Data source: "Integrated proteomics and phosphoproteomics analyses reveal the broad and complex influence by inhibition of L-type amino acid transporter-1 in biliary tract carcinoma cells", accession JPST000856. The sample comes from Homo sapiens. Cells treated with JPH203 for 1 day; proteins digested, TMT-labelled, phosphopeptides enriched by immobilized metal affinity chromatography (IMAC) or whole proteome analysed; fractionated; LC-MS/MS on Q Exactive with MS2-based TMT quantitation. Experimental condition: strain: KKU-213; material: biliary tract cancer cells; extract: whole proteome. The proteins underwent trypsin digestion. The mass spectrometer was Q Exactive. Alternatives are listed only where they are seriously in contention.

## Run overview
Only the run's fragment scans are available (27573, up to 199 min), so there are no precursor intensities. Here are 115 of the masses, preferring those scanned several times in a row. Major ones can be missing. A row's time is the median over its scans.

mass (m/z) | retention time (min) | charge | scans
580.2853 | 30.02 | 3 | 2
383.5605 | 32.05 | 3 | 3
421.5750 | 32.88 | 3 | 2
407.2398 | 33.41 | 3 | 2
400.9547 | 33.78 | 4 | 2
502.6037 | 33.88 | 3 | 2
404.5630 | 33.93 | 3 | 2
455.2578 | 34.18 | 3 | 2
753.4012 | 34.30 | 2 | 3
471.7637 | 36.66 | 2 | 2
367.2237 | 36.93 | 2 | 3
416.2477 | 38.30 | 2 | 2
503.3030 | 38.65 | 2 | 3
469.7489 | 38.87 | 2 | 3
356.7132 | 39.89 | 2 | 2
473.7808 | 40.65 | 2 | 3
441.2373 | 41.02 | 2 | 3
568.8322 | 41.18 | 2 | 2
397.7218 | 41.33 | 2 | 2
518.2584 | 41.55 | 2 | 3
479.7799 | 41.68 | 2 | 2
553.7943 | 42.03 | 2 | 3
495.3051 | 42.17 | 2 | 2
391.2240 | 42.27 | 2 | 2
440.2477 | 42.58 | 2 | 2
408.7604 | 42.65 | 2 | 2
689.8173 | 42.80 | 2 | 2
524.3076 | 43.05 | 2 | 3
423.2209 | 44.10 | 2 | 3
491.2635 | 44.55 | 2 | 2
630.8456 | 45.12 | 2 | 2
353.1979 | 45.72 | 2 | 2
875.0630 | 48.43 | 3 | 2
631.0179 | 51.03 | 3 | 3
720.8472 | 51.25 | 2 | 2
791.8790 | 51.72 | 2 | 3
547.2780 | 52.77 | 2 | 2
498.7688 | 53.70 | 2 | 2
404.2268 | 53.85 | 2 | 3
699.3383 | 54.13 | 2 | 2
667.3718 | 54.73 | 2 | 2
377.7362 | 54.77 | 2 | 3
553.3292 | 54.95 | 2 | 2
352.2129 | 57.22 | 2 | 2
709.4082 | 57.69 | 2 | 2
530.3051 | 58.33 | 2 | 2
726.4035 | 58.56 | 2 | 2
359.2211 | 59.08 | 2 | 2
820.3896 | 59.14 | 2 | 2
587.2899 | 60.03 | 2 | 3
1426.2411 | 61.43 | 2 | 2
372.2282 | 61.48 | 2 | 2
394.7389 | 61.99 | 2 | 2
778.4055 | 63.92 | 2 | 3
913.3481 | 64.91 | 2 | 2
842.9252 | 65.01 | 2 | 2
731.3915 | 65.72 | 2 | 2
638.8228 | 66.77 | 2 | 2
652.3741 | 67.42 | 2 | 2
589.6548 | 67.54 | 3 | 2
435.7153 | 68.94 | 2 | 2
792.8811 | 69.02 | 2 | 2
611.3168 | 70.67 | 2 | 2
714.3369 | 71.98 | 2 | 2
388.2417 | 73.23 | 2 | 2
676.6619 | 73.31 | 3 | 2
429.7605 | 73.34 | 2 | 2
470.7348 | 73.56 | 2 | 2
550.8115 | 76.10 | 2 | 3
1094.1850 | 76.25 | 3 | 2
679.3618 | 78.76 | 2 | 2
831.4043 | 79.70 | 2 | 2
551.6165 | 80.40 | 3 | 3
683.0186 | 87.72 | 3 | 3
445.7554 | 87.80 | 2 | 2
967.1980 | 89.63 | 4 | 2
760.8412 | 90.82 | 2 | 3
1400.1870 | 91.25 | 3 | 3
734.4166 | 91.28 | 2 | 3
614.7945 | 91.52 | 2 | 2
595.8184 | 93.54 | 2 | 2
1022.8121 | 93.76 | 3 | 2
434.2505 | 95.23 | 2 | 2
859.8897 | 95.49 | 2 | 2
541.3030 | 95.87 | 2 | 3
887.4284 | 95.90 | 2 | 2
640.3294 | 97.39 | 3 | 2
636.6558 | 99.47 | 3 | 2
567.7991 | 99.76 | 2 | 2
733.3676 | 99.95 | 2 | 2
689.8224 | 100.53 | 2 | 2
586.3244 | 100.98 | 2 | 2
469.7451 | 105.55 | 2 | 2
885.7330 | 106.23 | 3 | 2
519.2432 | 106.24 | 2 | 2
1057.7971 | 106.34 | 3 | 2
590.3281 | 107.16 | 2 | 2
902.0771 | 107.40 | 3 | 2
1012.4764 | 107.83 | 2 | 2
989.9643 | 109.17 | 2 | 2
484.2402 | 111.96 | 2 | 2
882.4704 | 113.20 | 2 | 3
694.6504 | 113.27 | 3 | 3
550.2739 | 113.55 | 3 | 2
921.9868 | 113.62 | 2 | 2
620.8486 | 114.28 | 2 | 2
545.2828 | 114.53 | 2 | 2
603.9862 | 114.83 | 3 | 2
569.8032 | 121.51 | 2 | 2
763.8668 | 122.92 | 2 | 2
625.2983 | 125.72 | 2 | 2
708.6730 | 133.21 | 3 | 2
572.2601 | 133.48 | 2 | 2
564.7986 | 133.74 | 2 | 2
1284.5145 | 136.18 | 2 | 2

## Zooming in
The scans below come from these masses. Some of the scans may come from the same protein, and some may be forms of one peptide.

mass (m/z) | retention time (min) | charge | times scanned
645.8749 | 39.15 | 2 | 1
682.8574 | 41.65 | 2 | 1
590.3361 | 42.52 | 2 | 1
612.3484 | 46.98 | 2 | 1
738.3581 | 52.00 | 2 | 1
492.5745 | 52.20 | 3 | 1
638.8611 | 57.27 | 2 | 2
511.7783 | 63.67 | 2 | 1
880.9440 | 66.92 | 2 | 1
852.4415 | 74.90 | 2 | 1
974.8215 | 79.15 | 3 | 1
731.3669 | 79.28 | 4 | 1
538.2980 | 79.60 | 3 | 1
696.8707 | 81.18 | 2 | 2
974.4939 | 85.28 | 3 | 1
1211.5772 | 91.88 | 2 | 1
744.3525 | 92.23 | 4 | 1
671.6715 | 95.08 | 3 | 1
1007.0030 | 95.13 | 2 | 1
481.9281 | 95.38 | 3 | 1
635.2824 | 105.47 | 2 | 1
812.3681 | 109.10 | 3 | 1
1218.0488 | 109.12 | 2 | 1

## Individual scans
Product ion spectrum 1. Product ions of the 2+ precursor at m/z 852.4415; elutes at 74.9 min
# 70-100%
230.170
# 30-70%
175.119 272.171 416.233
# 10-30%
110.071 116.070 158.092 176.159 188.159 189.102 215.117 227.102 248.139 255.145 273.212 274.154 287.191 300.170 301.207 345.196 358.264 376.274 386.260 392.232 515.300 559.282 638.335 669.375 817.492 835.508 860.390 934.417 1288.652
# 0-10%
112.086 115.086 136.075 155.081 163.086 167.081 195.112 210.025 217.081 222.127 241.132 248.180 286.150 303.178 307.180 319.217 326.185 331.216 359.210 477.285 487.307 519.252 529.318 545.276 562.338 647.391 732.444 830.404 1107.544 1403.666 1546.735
Match: (tmt)-AN(deam)ENSNIQVLSER
Est. probability: 0.70
Protein: Pre-mRNA 3'-end-processing factor FIP1 (FIP1L1, Q6UN15), if the peptide is right
What each peak is: 112.086 -> imm(R-NH3), 158.092 -> y1-NH3, 175.119 -> y1, 230.170 -> intact tag, 273.212 -> a1, 286.150 -> y2-H2O, 301.207 -> b1, 416.233 -> b2, 545.276 -> b3, 860.390 -> b6, 1288.652 -> y11, 1403.666 -> y12

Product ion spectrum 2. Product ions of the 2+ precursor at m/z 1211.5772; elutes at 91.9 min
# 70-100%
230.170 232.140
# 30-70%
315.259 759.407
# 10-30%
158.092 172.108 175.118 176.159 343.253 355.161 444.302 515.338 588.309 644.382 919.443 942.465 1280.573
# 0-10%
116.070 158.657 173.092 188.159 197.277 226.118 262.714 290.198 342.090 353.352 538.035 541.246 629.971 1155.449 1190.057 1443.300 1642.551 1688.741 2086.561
Match: (tmt)-ITAEDC(cam)TMEVTPGAEIQDGR
Est. probability: 0.99
Protein: Pre-mRNA 3'-end-processing factor FIP1 (FIP1L1, Q6UN15)
What each peak is: 158.092 -> y1-NH3, 173.092 -> int(TA), 175.118 -> y1, 226.118 -> int(PGA), 230.170 -> intact tag, 232.140 -> y2, 315.259 -> a1, 343.253 -> b1, 355.161 -> int(PGAE), 444.302 -> b2, 515.338 -> b3, 588.309 -> y5, 644.382 -> b4, 759.407 -> b5, 919.443 -> b6, 942.465 -> y9, 1280.573 -> b9

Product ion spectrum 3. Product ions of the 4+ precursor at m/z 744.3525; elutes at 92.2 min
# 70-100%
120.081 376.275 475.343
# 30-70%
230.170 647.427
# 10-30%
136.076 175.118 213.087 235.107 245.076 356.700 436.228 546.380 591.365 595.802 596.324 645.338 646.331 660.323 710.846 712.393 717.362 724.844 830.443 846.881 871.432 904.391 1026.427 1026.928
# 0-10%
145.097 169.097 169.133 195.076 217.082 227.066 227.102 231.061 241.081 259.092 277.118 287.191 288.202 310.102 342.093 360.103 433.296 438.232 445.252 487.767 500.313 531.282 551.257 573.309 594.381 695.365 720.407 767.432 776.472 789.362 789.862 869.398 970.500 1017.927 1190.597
Match: (tmt)-NRPDYVSEEEEDDEDFETAVK(tmt)
Est. probability: 0.99
Protein: E3 SUMO-protein ligase RanBP2 (RANBP2, P49792)
What each peak is: 120.081 -> imm(F), 136.076 -> imm(Y), 213.087 -> int(PD), 217.082 -> int(SE), 227.066 -> int(ED-H2O), 230.170 -> intact tag, 231.061 -> int(DD), 241.081 -> int(EE-H2O), 245.076 -> int(ED), 259.092 -> int(EE), 277.118 -> int(FE), 342.093 -> int(EDD-H2O), 356.700 -> b4²⁺, 360.103 -> int(EDD), 376.275 -> y1, 438.232 -> b5²⁺, 475.343 -> y2, 487.767 -> b6²⁺, 500.313 -> b2, 531.282 -> b7²⁺, 546.380 -> y3, 595.802 -> b8²⁺, 647.427 -> y4, 660.323 -> b9²⁺, 695.365 -> b4-NH3, 712.393 -> b4, 724.844 -> b10²⁺, 776.472 -> y5, 789.362 -> b11²⁺, 789.862 -> b11²⁺+i, 846.881 -> b12²⁺, 904.391 -> b13²⁺, 1026.427 -> b15²⁺, 1026.928 -> b15²⁺+i, 1190.597 -> b8

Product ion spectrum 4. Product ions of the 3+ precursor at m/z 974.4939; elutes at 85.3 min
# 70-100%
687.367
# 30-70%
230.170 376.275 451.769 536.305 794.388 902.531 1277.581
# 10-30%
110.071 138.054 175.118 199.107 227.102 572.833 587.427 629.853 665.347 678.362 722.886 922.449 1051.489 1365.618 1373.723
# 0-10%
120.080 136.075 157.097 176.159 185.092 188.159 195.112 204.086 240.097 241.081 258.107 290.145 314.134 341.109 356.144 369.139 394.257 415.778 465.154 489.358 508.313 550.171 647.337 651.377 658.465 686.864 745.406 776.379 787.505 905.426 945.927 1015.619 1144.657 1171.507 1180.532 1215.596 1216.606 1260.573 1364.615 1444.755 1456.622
Match: (tmt)-K(tmt)AEDIENDALSPEEQEEC(cam)K(tmt)
Est. probability: 0.99
Protein: E3 SUMO-protein ligase RanBP2 (RANBP2, P49792)
What each peak is: 157.097 -> int(SP-CO), 185.092 -> int(SP), 199.107 -> int(PE-CO), 227.102 -> int(PE), 230.170 -> intact tag, 240.097 -> int(EQ-H2O), 258.107 -> int(EQ), 314.134 -> int(SPE), 356.144 -> int(PEE), 376.275 -> y1, 394.257 -> b3²⁺, 451.769 -> b4²⁺, 508.313 -> b5²⁺, 536.305 -> y2, 572.833 -> b6²⁺, 587.427 -> b1, 629.853 -> b7²⁺, 647.337 -> y3-H2O, 658.465 -> b2, 665.347 -> y3, 678.362 -> b8-H2O²⁺, 687.367 -> b8²⁺, 722.886 -> b9²⁺, 776.379 -> y4-H2O, 787.505 -> b3, 794.388 -> y4, 902.531 -> b4, 905.426 -> y5-NH3, 922.449 -> y5, 1015.619 -> b5, 1051.489 -> y6, 1144.657 -> b6, 1180.532 -> y7, 1277.581 -> y8, 1364.615 -> y9, 1365.618 -> y9+i, 1373.723 -> b8, 1444.755 -> b9

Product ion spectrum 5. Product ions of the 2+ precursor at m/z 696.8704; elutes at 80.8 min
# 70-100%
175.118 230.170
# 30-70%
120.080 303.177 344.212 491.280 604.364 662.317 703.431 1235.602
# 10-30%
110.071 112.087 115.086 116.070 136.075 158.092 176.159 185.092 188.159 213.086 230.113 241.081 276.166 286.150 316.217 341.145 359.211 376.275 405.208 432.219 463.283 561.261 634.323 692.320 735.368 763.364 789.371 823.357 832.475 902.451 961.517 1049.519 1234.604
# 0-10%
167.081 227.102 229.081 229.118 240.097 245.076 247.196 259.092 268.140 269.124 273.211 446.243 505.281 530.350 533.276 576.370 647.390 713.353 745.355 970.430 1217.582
Match: (tmt)-NFLVEEEQR
Est. probability: 0.99
Protein: E3 ubiquitin-protein ligase TRIM21 (TRIM21, P19474)
What each peak is: 112.087 -> imm(R-NH3), 120.080 -> imm(F), 158.092 -> y1-NH3, 175.118 -> y1, 229.118 -> int(VE), 230.170 -> intact tag, 241.081 -> int(EE-H2O), 259.092 -> int(EE), 286.150 -> y2-NH3, 303.177 -> y2, 316.217 -> a1, 344.212 -> b1, 432.219 -> y3, 463.283 -> a2, 491.280 -> b2, 561.261 -> y4, 576.370 -> a3, 604.364 -> b3, 703.431 -> b4, 789.371 -> y6, 832.475 -> b5, 902.451 -> y7, 961.517 -> b6, 1049.519 -> y8

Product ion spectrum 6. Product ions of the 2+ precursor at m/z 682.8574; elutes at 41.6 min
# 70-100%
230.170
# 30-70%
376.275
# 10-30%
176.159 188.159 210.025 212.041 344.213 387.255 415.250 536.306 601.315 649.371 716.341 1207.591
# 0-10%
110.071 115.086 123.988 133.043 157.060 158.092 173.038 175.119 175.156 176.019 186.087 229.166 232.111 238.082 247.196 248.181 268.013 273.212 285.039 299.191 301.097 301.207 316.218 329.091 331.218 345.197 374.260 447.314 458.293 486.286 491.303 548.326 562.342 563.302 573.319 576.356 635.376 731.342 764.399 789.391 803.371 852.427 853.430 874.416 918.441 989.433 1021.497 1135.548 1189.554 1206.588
Match: (tmt)-NAADDSADK(tmt)
Est. probability: 0.99
Protein: Zinc finger protein 217 (ZNF217, O75362)
What each peak is: 230.170 -> intact tag, 316.218 -> a1, 344.213 -> b1, 376.275 -> y1, 387.255 -> a2, 415.250 -> b2, 458.293 -> a3, 486.286 -> b3, 491.303 -> y2, 562.342 -> y3, 601.315 -> b4, 649.371 -> y4, 716.341 -> b5, 764.399 -> y5, 803.371 -> b6, 874.416 -> b7, 989.433 -> b8, 1021.497 -> y8
Probable second peptide in the scan: (tmt)-NAASSEEAK(tmt), charge 2, m/z 682.88; its peaks: 447.314 -> y2, 573.319 -> b4, 576.356 -> y3, 789.391 -> b6, 918.441 -> b7

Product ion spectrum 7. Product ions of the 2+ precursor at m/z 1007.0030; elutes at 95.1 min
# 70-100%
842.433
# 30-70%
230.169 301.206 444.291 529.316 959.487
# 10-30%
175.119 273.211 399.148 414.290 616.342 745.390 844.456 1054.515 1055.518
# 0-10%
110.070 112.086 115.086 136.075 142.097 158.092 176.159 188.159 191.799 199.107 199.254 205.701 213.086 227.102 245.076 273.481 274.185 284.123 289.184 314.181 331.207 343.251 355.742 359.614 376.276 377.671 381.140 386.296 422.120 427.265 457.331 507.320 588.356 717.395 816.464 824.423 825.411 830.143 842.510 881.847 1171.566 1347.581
Match: (tmt)-ALDSEVDPDPEGDLGVR
Est. probability: 0.99
Protein: Single Ig IL-1-related receptor (SIGIRR, Q6IA17)
What each peak is: 112.086 -> imm(R-NH3), 158.092 -> y1-NH3, 175.119 -> y1, 199.107 -> int(PE-CO), 213.086 -> int(DP), 227.102 -> int(PE), 230.169 -> intact tag, 273.211 -> a1, 274.185 -> y2, 284.123 -> int(PEG), 301.206 -> b1, 314.181 -> y3-NH3, 331.207 -> y3, 386.296 -> a2, 399.148 -> int(DPEG), 414.290 -> b2, 427.265 -> y4-NH3, 444.291 -> y4, 529.316 -> b3, 588.356 -> a4, 616.342 -> b4, 717.395 -> a5, 745.390 -> b5, 816.464 -> a6, 824.423 -> y8-H2O, 825.411 -> y8-NH3, 842.433 -> y8, 844.456 -> b6, 959.487 -> b7, 1054.515 -> y10, 1055.518 -> y10+i, 1171.566 -> b9

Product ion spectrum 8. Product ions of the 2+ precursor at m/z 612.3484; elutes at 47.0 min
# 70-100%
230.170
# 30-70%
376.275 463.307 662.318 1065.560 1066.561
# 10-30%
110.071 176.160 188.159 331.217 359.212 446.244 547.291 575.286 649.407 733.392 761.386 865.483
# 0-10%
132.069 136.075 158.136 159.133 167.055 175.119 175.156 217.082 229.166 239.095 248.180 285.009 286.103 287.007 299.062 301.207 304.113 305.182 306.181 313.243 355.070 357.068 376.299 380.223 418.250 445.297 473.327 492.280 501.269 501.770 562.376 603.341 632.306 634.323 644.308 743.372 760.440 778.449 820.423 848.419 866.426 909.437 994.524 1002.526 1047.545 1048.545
Match: (tmt)-ESESVSK(tmt)
Est. probability: 0.99
Protein: Protein ecdysoneless homolog (ECD, O95905)
What each peak is: 217.082 -> int(SE), 230.170 -> intact tag, 286.103 -> int(SES-H2O), 304.113 -> int(SES), 331.217 -> a1, 359.212 -> b1, 376.275 -> y1, 418.250 -> a2, 445.297 -> y2-H2O, 446.244 -> b2, 463.307 -> y2, 547.291 -> a3, 562.376 -> y3, 575.286 -> b3, 603.341 -> precursor-H2O²⁺, 634.323 -> a4, 644.308 -> b4-H2O, 649.407 -> y4, 662.318 -> b4, 733.392 -> a5, 743.372 -> b5-H2O, 760.440 -> y5-H2O, 761.386 -> b5, 778.449 -> y5, 820.423 -> a6, 848.419 -> b6, 865.483 -> y6

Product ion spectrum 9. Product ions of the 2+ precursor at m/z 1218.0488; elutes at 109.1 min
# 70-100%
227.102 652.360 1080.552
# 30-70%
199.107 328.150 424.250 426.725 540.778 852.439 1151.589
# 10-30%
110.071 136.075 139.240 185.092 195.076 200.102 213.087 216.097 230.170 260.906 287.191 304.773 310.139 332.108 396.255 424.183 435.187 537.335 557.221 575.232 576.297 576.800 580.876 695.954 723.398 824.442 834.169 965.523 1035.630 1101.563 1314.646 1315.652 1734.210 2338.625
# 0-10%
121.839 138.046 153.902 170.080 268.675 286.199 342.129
Match: (tmt)-GHLDAELDAYMAQTDPETND
Est. probability: 0.99
Protein: Chromatin target of PRMT1 protein (CHTOP, Q9Y3Y2)
What each peak is: 110.071 -> imm(H), 136.075 -> imm(Y), 185.092 -> int(DP-CO), 199.107 -> int(PE-CO), 200.102 -> int(AQ), 213.087 -> int(DP), 216.097 -> int(TN), 227.102 -> int(PE), 230.170 -> intact tag, 287.191 -> b1, 310.139 -> int(PET-H2O), 328.150 -> int(PET), 332.108 -> y3-NH3, 342.129 -> int(DPE), 396.255 -> a2, 424.250 -> b2, 537.335 -> b3, 557.221 -> y5-H2O, 575.232 -> y5, 652.360 -> b4, 723.398 -> b5, 824.442 -> a6, 852.439 -> b6, 965.523 -> b7, 1080.552 -> b8, 1151.589 -> b9, 1314.646 -> b10, 1315.652 -> b10+i

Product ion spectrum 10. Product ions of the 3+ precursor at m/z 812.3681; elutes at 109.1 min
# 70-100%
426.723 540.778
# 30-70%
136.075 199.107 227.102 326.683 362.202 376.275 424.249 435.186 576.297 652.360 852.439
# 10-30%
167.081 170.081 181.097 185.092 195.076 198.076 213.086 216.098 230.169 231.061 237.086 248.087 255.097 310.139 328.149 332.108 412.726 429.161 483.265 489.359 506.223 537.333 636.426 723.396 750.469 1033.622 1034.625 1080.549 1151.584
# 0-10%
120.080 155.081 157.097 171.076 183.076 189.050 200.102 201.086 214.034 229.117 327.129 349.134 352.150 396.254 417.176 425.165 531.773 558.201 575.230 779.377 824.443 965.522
Same neutral mass as scan 9, at another charge and at about the same time. Recurring here: that scan's b3, b4, b5, b6, b7, b8, b9 and y5.
Match: (tmt)-GHLDAELDAYMAQTDPETND
Est. probability: 0.99
Protein: Chromatin target of PRMT1 protein (CHTOP, Q9Y3Y2)
What each peak is: 136.075 -> imm(Y), 183.076 -> int(AE-H2O), 185.092 -> int(DP-CO), 199.107 -> int(PE-CO), 200.102 -> int(AQ), 201.086 -> int(AE), 213.086 -> int(DP), 216.098 -> int(TN), 227.102 -> int(PE), 229.117 -> int(LD), 230.169 -> intact tag, 231.061 -> y2-NH3, 248.087 -> y2, 310.139 -> int(PET-H2O), 326.683 -> b4²⁺, 328.149 -> int(PET), 332.108 -> y3-NH3, 349.134 -> y3, 362.202 -> b5²⁺, 396.254 -> a2, 424.249 -> b2, 426.723 -> b6²⁺, 483.265 -> b7²⁺, 531.773 -> b8-H2O²⁺, 537.333 -> b3, 540.778 -> b8²⁺, 558.201 -> y5-NH3, 575.230 -> y5, 576.297 -> b9²⁺, 652.360 -> b4, 723.396 -> b5, 824.443 -> a6, 852.439 -> b6, 965.522 -> b7, 1080.549 -> b8, 1151.584 -> b9

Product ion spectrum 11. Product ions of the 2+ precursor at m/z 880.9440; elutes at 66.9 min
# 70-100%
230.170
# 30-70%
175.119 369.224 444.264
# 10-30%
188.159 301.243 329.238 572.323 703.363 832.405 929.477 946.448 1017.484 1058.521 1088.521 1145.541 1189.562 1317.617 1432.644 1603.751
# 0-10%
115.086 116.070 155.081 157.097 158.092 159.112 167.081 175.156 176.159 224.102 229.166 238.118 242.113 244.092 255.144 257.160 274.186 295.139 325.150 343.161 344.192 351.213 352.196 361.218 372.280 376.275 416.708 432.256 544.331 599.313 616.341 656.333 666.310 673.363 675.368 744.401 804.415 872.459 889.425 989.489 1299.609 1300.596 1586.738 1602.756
Match: (tmt)-VDQMEGGAAGPSASVR
Est. probability: 0.99
Protein: Isoform 8 of SUN domain-containing protein 1 (SUN1, O94901-9) (or a close relative)
What each peak is: 155.081 -> int(GP), 158.092 -> y1-NH3, 175.119 -> y1, 224.102 -> int(GPS-H2O), 230.170 -> intact tag, 242.113 -> int(GPS), 244.092 -> int(DQ), 257.160 -> y2-NH3, 274.186 -> y2, 301.243 -> a1, 329.238 -> b1, 343.161 -> int(PSAS), 344.192 -> y3-NH3, 361.218 -> y3, 432.256 -> y4, 444.264 -> b2, 544.331 -> a3, 572.323 -> b3, 599.313 -> y6-NH3, 616.341 -> y6, 656.333 -> y7-NH3, 673.363 -> y7, 675.368 -> a4, 703.363 -> b4, 744.401 -> y8, 804.415 -> a5, 832.405 -> b5, 872.459 -> y10, 889.425 -> b6, 929.477 -> y11, 946.448 -> b7, 989.489 -> a8, 1017.484 -> b8, 1058.521 -> y12, 1088.521 -> b9, 1145.541 -> b10, 1189.562 -> y13, 1299.609 -> y14-H2O, 1300.596 -> y14-NH3, 1317.617 -> y14, 1432.644 -> y15

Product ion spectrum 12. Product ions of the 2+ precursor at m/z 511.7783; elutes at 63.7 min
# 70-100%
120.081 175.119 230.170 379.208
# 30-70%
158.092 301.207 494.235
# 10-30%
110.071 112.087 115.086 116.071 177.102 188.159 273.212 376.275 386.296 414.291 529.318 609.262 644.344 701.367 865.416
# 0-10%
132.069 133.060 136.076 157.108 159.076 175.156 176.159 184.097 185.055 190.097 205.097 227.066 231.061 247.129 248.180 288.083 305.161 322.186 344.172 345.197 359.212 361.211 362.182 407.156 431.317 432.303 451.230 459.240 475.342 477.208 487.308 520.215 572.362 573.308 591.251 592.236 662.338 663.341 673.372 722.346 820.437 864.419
Match: (tmt)-AVEDGFR
Est. probability: 0.95
Protein: Ephrin type-A receptor 10 (EPHA10, Q5JZY3)
What each peak is: 112.087 -> imm(R-NH3), 120.081 -> imm(F), 157.108 -> y1-H2O, 158.092 -> y1-NH3, 175.119 -> y1, 177.102 -> int(GF-CO), 205.097 -> int(GF), 230.170 -> intact tag, 273.212 -> a1, 301.207 -> b1, 305.161 -> y2-NH3, 322.186 -> y2, 362.182 -> y3-NH3, 379.208 -> y3, 477.208 -> y4-NH3, 494.235 -> y4, 529.318 -> b3, 644.344 -> b4, 673.372 -> a5, 701.367 -> b5, 722.346 -> y6

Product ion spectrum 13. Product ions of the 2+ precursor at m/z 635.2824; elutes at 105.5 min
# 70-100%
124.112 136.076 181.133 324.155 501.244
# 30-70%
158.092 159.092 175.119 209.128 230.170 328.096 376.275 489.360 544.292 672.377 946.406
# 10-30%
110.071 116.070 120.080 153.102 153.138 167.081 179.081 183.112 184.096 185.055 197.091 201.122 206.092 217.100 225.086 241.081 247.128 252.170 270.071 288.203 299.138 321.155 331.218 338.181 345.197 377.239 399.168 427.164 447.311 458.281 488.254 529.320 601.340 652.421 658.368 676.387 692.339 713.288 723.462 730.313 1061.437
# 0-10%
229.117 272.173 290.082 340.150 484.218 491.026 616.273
Match: none found

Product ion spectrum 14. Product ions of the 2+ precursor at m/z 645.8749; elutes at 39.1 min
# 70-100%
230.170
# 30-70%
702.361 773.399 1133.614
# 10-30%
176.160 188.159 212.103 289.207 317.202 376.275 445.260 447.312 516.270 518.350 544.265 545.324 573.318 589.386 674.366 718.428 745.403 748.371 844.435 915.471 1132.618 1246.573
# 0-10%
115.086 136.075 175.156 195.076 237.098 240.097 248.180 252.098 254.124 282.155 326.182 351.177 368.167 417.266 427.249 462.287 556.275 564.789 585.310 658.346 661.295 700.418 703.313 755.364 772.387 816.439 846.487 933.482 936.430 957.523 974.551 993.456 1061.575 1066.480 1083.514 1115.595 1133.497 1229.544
Match: (tmt)-SQQEAAAK(tmt)
Est. probability: 0.99
Protein: Protein ERGIC-53 (LMAN1, P49257)
What each peak is: 230.170 -> intact tag, 289.207 -> a1, 317.202 -> b1, 376.275 -> y1, 417.266 -> a2, 427.249 -> b2-H2O, 445.260 -> b2, 447.312 -> y2, 518.350 -> y3, 545.324 -> a3, 573.318 -> b3, 589.386 -> y4, 674.366 -> a4, 700.418 -> y5-H2O, 702.361 -> b4, 718.428 -> y5, 745.403 -> a5, 773.399 -> b5, 816.439 -> a6, 844.435 -> b6, 846.487 -> y6, 915.471 -> b7, 957.523 -> y7-NH3, 974.551 -> y7

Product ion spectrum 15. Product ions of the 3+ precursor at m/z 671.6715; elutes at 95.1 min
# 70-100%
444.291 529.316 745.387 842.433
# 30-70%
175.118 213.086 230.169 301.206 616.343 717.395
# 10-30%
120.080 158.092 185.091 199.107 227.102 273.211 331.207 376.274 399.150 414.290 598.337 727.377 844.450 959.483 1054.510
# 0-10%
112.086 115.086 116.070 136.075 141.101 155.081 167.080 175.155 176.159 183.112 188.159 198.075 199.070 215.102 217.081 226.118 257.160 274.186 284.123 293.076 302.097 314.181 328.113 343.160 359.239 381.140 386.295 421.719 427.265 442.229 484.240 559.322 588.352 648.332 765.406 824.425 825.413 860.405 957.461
Same neutral mass as scan 7, in a different charge state and at about the same time. The peaks in common include that scan's b6, b7, y1, y2, y3, y4, y8 and y10.
Match: (tmt)-ALDSEVDPDPEGDLGVR
Est. probability: 0.99
Protein: Single Ig IL-1-related receptor (SIGIRR, Q6IA17)
What each peak is: 112.086 -> imm(R-NH3), 158.092 -> y1-NH3, 175.118 -> y1, 185.091 -> int(DP-CO), 199.070 -> int(SE-H2O), 199.107 -> int(PE-CO), 213.086 -> int(DP), 215.102 -> int(VD), 217.081 -> int(SE), 227.102 -> int(PE), 230.169 -> intact tag, 257.160 -> y2-NH3, 273.211 -> a1, 274.186 -> y2, 284.123 -> int(PEG), 301.206 -> b1, 302.097 -> int(EGD), 314.181 -> y3-NH3, 328.113 -> int(DPD), 331.207 -> y3, 343.160 -> int(GDLG), 386.295 -> a2, 399.150 -> int(DPEG), 414.290 -> b2, 421.719 -> y8²⁺, 427.265 -> y4-NH3, 444.291 -> y4, 529.316 -> b3, 559.322 -> y5, 588.352 -> a4, 598.337 -> b4-H2O, 616.343 -> b4, 717.395 -> a5, 727.377 -> b5-H2O, 745.387 -> b5, 824.425 -> y8-H2O, 825.413 -> y8-NH3, 842.433 -> y8, 844.450 -> b6, 957.461 -> y9, 959.483 -> b7, 1054.510 -> y10

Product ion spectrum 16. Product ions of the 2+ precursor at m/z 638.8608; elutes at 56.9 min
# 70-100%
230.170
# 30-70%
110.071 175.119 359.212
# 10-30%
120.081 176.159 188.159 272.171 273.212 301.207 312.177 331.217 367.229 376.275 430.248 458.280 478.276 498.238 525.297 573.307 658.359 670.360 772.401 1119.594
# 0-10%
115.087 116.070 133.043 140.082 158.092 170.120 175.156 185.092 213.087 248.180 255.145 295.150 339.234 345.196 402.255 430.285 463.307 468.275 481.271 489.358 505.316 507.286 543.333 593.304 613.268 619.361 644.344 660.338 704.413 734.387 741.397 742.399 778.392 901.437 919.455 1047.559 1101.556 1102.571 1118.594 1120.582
Match: (tmt)-DLDAQEK(tmt)
Est. probability: 0.75
Protein: EH domain-binding protein 1 (EHBP1, Q8NDI1), if the peptide is right
What each peak is: 230.170 -> intact tag, 345.196 -> b1, 376.275 -> y1, 430.285 -> a2, 458.280 -> b2, 505.316 -> y2, 573.307 -> b3, 644.344 -> b4, 704.413 -> y4, 772.401 -> b5, 901.437 -> b6

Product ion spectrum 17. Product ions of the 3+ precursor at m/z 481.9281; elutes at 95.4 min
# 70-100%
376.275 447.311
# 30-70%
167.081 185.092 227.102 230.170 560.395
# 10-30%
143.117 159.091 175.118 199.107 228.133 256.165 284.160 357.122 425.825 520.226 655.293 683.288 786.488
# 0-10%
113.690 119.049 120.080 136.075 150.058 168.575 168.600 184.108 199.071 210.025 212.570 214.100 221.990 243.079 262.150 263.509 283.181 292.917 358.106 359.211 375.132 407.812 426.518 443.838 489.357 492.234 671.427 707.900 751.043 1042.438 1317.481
Match: (ac)-AAVQMDPELAK(tmt)
Est. probability: 0.99
Protein: Protein AAR2 homolog (AAR2, Q9Y312)
What each peak is: 167.081 -> b2-H2O, 185.092 -> b2, 199.107 -> int(PE-CO), 227.102 -> int(PE), 228.133 -> int(VQ), 230.170 -> intact tag, 256.165 -> a3, 284.160 -> b3, 375.132 -> int(QMD), 376.275 -> y1, 447.311 -> y2, 560.395 -> y3, 671.427 -> y4-H2O, 786.488 -> y5

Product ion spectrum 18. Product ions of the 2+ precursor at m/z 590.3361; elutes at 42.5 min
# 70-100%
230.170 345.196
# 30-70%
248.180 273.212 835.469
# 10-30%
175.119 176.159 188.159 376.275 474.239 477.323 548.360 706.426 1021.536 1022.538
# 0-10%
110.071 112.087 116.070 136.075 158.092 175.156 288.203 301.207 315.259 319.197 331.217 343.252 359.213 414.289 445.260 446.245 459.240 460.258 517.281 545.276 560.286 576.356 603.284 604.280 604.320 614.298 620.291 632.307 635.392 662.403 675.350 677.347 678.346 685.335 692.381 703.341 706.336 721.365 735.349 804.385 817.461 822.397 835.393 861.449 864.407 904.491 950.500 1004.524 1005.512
Match: (tmt)-N(deam)EASATK(tmt)
Est. probability: 0.99
Protein: E3 SUMO-protein ligase RanBP2 (RANBP2, P49792)
What each peak is: 230.170 -> intact tag, 345.196 -> b1, 376.275 -> y1, 446.245 -> a2, 474.239 -> b2, 477.323 -> y2, 517.281 -> a3, 545.276 -> b3, 548.360 -> y3, 614.298 -> b4-H2O, 632.307 -> b4, 635.392 -> y4, 675.350 -> a5, 685.335 -> b5-H2O, 703.341 -> b5, 706.426 -> y5, 804.385 -> b6, 817.461 -> y6-H2O, 835.469 -> y6

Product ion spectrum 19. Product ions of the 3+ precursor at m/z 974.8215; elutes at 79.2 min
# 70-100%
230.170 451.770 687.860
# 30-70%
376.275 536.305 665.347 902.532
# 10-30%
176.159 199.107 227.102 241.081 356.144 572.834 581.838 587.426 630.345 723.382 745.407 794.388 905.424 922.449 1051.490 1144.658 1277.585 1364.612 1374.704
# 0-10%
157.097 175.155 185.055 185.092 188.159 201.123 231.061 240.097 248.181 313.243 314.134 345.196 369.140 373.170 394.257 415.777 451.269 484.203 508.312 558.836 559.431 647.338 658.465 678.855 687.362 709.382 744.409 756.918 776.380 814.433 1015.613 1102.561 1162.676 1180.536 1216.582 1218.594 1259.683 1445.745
Relative to scan 4, the neutral mass is about 0.98 Da heavier. The peaks in common include scan 4's y2, y3, y4, y5, y6, y7, y8 and y9. Moved by the same mass, divided by the ion's charge: that scan's b7²⁺ to 630.345, b8 to 1374.704, b8²⁺ to 687.860, b9 to 1445.745, b9²⁺ to 723.382.
Match: (tmt)-K(tmt)AEDIEN(deam)DALSPEEQEEC(cam)K(tmt)
Est. probability: 0.99
Protein: E3 SUMO-protein ligase RanBP2 (RANBP2, P49792)
What each peak is: 157.097 -> int(SP-CO), 185.092 -> int(SP), 199.107 -> int(PE-CO), 201.123 -> int(LS), 227.102 -> int(PE), 230.170 -> intact tag, 231.061 -> int(N(deam)D), 314.134 -> int(SPE), 356.144 -> int(PEE), 376.275 -> y1, 394.257 -> b3²⁺, 451.770 -> b4²⁺, 484.203 -> int(PEEQ), 508.312 -> b5²⁺, 536.305 -> y2, 559.431 -> a1, 572.834 -> b6²⁺, 587.426 -> b1, 630.345 -> b7²⁺, 647.338 -> y3-H2O, 658.465 -> b2, 665.347 -> y3, 678.855 -> b8-H2O²⁺, 687.860 -> b8²⁺, 723.382 -> b9²⁺, 776.380 -> y4-H2O, 794.388 -> y4, 814.433 -> b11-H2O²⁺, 902.532 -> b4, 905.424 -> y5-NH3, 922.449 -> y5, 1015.613 -> b5, 1051.490 -> y6, 1144.658 -> b6, 1180.536 -> y7, 1259.683 -> b7, 1277.585 -> y8, 1364.612 -> y9, 1374.704 -> b8, 1445.745 -> b9

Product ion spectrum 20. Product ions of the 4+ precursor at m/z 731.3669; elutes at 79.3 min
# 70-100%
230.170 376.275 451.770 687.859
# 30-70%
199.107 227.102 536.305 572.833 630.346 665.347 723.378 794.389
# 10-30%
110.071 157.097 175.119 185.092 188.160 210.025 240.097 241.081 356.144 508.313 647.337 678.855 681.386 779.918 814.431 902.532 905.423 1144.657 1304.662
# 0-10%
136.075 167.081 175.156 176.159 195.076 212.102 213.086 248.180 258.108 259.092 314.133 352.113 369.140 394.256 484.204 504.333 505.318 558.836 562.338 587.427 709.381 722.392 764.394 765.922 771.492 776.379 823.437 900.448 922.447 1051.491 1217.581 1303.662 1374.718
Same neutral mass as scan 19, in a different charge state and at about the same time. The peaks in common include scan 19's b8²⁺, b9²⁺, y1, y2, y3, y4, y5 and y6.
Match: (tmt)-K(tmt)AEDIEN(deam)DALSPEEQEEC(cam)K(tmt)
Est. probability: 0.99
Protein: E3 SUMO-protein ligase RanBP2 (RANBP2, P49792)
What each peak is: 157.097 -> int(SP-CO), 167.081 -> int(SP-H2O), 185.092 -> int(SP), 199.107 -> int(PE-CO), 227.102 -> int(PE), 230.170 -> intact tag, 240.097 -> int(EQ-H2O), 241.081 -> int(EE-H2O), 258.108 -> int(EQ), 259.092 -> int(EE), 314.133 -> int(SPE), 356.144 -> int(PEE), 376.275 -> y1, 394.256 -> b3²⁺, 451.770 -> b4²⁺, 484.204 -> int(PEEQ), 508.313 -> b5²⁺, 536.305 -> y2, 572.833 -> b6²⁺, 587.427 -> b1, 630.346 -> b7²⁺, 647.337 -> y3-H2O, 665.347 -> y3, 678.855 -> b8-H2O²⁺, 687.859 -> b8²⁺, 723.378 -> b9²⁺, 776.379 -> y4-H2O, 779.918 -> b10²⁺, 794.389 -> y4, 814.431 -> b11-H2O²⁺, 823.437 -> b11²⁺, 902.532 -> b4, 905.423 -> y5-NH3, 922.447 -> y5, 1051.491 -> y6, 1144.657 -> b6, 1374.718 -> b8

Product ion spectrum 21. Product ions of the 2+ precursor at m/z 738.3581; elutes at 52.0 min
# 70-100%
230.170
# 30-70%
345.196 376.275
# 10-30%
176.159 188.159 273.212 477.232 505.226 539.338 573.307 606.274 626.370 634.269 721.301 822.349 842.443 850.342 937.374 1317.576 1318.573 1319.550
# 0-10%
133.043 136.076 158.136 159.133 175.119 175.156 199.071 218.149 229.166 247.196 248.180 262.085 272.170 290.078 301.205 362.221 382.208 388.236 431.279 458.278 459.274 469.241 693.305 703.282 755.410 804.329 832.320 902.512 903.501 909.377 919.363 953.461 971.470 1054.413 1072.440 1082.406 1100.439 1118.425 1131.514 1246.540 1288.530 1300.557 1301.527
Match: (tmt)-DC(cam)ESESYK(tmt)
Est. probability: 0.99
Protein: Isoform 8 of SUN domain-containing protein 1 (SUN1, O94901-9) (or a close relative)
What each peak is: 133.043 -> imm(C(cam)), 136.076 -> imm(Y), 230.170 -> intact tag, 262.085 -> int(C(cam)E-CO), 290.078 -> int(C(cam)E), 345.196 -> b1, 376.275 -> y1, 477.232 -> a2, 505.226 -> b2, 539.338 -> y2, 606.274 -> a3, 626.370 -> y3, 634.269 -> b3, 693.305 -> a4, 721.301 -> b4, 755.410 -> y4, 822.349 -> a5, 842.443 -> y5, 850.342 -> b5, 909.377 -> a6, 919.363 -> b6-H2O, 937.374 -> b6, 1072.440 -> a7, 1100.439 -> b7, 1131.514 -> y7

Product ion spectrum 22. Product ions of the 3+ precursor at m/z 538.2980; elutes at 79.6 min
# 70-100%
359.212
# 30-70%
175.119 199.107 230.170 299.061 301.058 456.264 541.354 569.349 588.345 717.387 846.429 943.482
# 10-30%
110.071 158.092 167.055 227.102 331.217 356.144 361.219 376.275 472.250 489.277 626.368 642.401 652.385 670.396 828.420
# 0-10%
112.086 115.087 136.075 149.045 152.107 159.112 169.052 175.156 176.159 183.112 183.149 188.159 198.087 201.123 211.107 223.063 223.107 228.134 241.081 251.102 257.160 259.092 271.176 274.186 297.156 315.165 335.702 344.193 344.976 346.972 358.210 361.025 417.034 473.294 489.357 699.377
Match: (tmt)-EPLTPEEVQSVR
Est. probability: 0.99
Protein: Anamorsin (CIAPIN1, Q6FI81)
What each peak is: 112.086 -> imm(R-NH3), 158.092 -> y1-NH3, 175.119 -> y1, 199.107 -> int(TP), 227.102 -> int(PE), 228.134 -> int(VQ), 230.170 -> intact tag, 241.081 -> int(EE-H2O), 257.160 -> y2-NH3, 259.092 -> int(EE), 274.186 -> y2, 297.156 -> int(VQS-H2O), 315.165 -> int(VQS), 331.217 -> a1, 344.193 -> y3-NH3, 356.144 -> int(PEE), 359.212 -> b1, 361.219 -> y3, 456.264 -> b2, 489.277 -> y4, 541.354 -> a3, 569.349 -> b3, 588.345 -> y5, 642.401 -> a4, 652.385 -> b4-H2O, 670.396 -> b4, 699.377 -> y6-H2O, 717.387 -> y6, 828.420 -> y7-H2O, 846.429 -> y7, 943.482 -> y8

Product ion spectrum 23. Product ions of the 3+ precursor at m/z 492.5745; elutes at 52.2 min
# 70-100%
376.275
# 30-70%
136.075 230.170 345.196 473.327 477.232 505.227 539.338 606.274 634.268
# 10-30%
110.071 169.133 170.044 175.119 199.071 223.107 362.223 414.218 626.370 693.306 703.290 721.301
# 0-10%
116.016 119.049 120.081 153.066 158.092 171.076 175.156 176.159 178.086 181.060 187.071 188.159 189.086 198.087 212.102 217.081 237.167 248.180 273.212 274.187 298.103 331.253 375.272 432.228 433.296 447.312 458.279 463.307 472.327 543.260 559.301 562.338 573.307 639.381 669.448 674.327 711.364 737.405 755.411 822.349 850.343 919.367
Same neutral mass as scan 21, in a different charge state and at about the same time. The peaks in common include that scan's b2, b3, b4, b5, y1, y2, y3 and y4.
Match: (tmt)-DC(cam)ESESYK(tmt)
Est. probability: 0.99
Protein: Isoform 8 of SUN domain-containing protein 1 (SUN1, O94901-9) (or a close relative)
What each peak is: 136.075 -> imm(Y), 189.086 -> int(ES-CO), 199.071 -> int(ES-H2O), 217.081 -> int(ES), 230.170 -> intact tag, 345.196 -> b1, 376.275 -> y1, 477.232 -> a2, 505.227 -> b2, 539.338 -> y2, 606.274 -> a3, 626.370 -> y3, 634.268 -> b3, 693.306 -> a4, 703.290 -> b4-H2O, 721.301 -> b4, 737.405 -> y4-H2O, 755.411 -> y4, 822.349 -> a5, 850.343 -> b5, 919.367 -> b6-H2O

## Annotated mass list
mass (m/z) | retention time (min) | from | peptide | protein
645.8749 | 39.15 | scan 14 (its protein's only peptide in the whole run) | (tmt)-SQQEAAAK(tmt) | LMAN1 (rests on one peptide)
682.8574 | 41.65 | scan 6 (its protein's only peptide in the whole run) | (tmt)-NAADDSADK(tmt) | ZNF217 (rests on one peptide)
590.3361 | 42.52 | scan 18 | (tmt)-N(deam)EASATK(tmt) | RANBP2
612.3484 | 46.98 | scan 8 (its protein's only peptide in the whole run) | (tmt)-ESESVSK(tmt) | ECD (rests on one peptide)
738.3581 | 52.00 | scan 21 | (tmt)-DC(cam)ESESYK(tmt) | SUN1 (or a close relative)
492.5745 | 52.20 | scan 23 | (tmt)-DC(cam)ESESYK(tmt) | SUN1 (or a close relative)
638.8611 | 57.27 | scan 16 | (tmt)-DLDAQEK(tmt) (uncertain) | EHBP1, if the peptide is right
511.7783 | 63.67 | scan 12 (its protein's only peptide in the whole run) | (tmt)-AVEDGFR | EPHA10 (rests on one peptide)
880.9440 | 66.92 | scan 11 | (tmt)-VDQMEGGAAGPSASVR | SUN1 (or a close relative)
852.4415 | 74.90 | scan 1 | (tmt)-AN(deam)ENSNIQVLSER (uncertain) | FIP1L1, if the peptide is right
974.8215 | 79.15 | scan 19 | (tmt)-K(tmt)AEDIEN(deam)DALSPEEQEEC(cam)K(tmt) | RANBP2
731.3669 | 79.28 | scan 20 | (tmt)-K(tmt)AEDIEN(deam)DALSPEEQEEC(cam)K(tmt) | RANBP2
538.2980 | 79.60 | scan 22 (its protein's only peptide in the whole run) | (tmt)-EPLTPEEVQSVR | CIAPIN1 (rests on one peptide)
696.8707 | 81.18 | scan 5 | (tmt)-NFLVEEEQR | TRIM21
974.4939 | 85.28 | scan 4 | (tmt)-K(tmt)AEDIENDALSPEEQEEC(cam)K(tmt) | RANBP2
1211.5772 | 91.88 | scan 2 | (tmt)-ITAEDC(cam)TMEVTPGAEIQDGR | FIP1L1
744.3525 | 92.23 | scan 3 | (tmt)-NRPDYVSEEEEDDEDFETAVK(tmt) | RANBP2
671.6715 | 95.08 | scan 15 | (tmt)-ALDSEVDPDPEGDLGVR | SIGIRR
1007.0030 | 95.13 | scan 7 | (tmt)-ALDSEVDPDPEGDLGVR | SIGIRR
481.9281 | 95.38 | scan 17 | (ac)-AAVQMDPELAK(tmt) | AAR2
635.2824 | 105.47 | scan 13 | unassigned | -
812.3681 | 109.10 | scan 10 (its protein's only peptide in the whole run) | (tmt)-GHLDAELDAYMAQTDPETND | CHTOP (rests on one peptide)
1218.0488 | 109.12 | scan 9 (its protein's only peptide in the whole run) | (tmt)-GHLDAELDAYMAQTDPETND | CHTOP (rests on one peptide)

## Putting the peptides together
- Scans 3, 4, 18, 19 and 20: 3 peptides of E3 SUMO-protein ligase RanBP2 (RANBP2, P49792). These scans cover residues 690-708, 1619-1625 and 2662-2682 of its 3224 residues.
- Scans 11, 21 and 23: 2 peptides of Isoform 8 of SUN domain-containing protein 1 (SUN1, O94901-9). These scans cover residues 271-278 and 528-543 of its 916 residues. Each could also come from a close relative.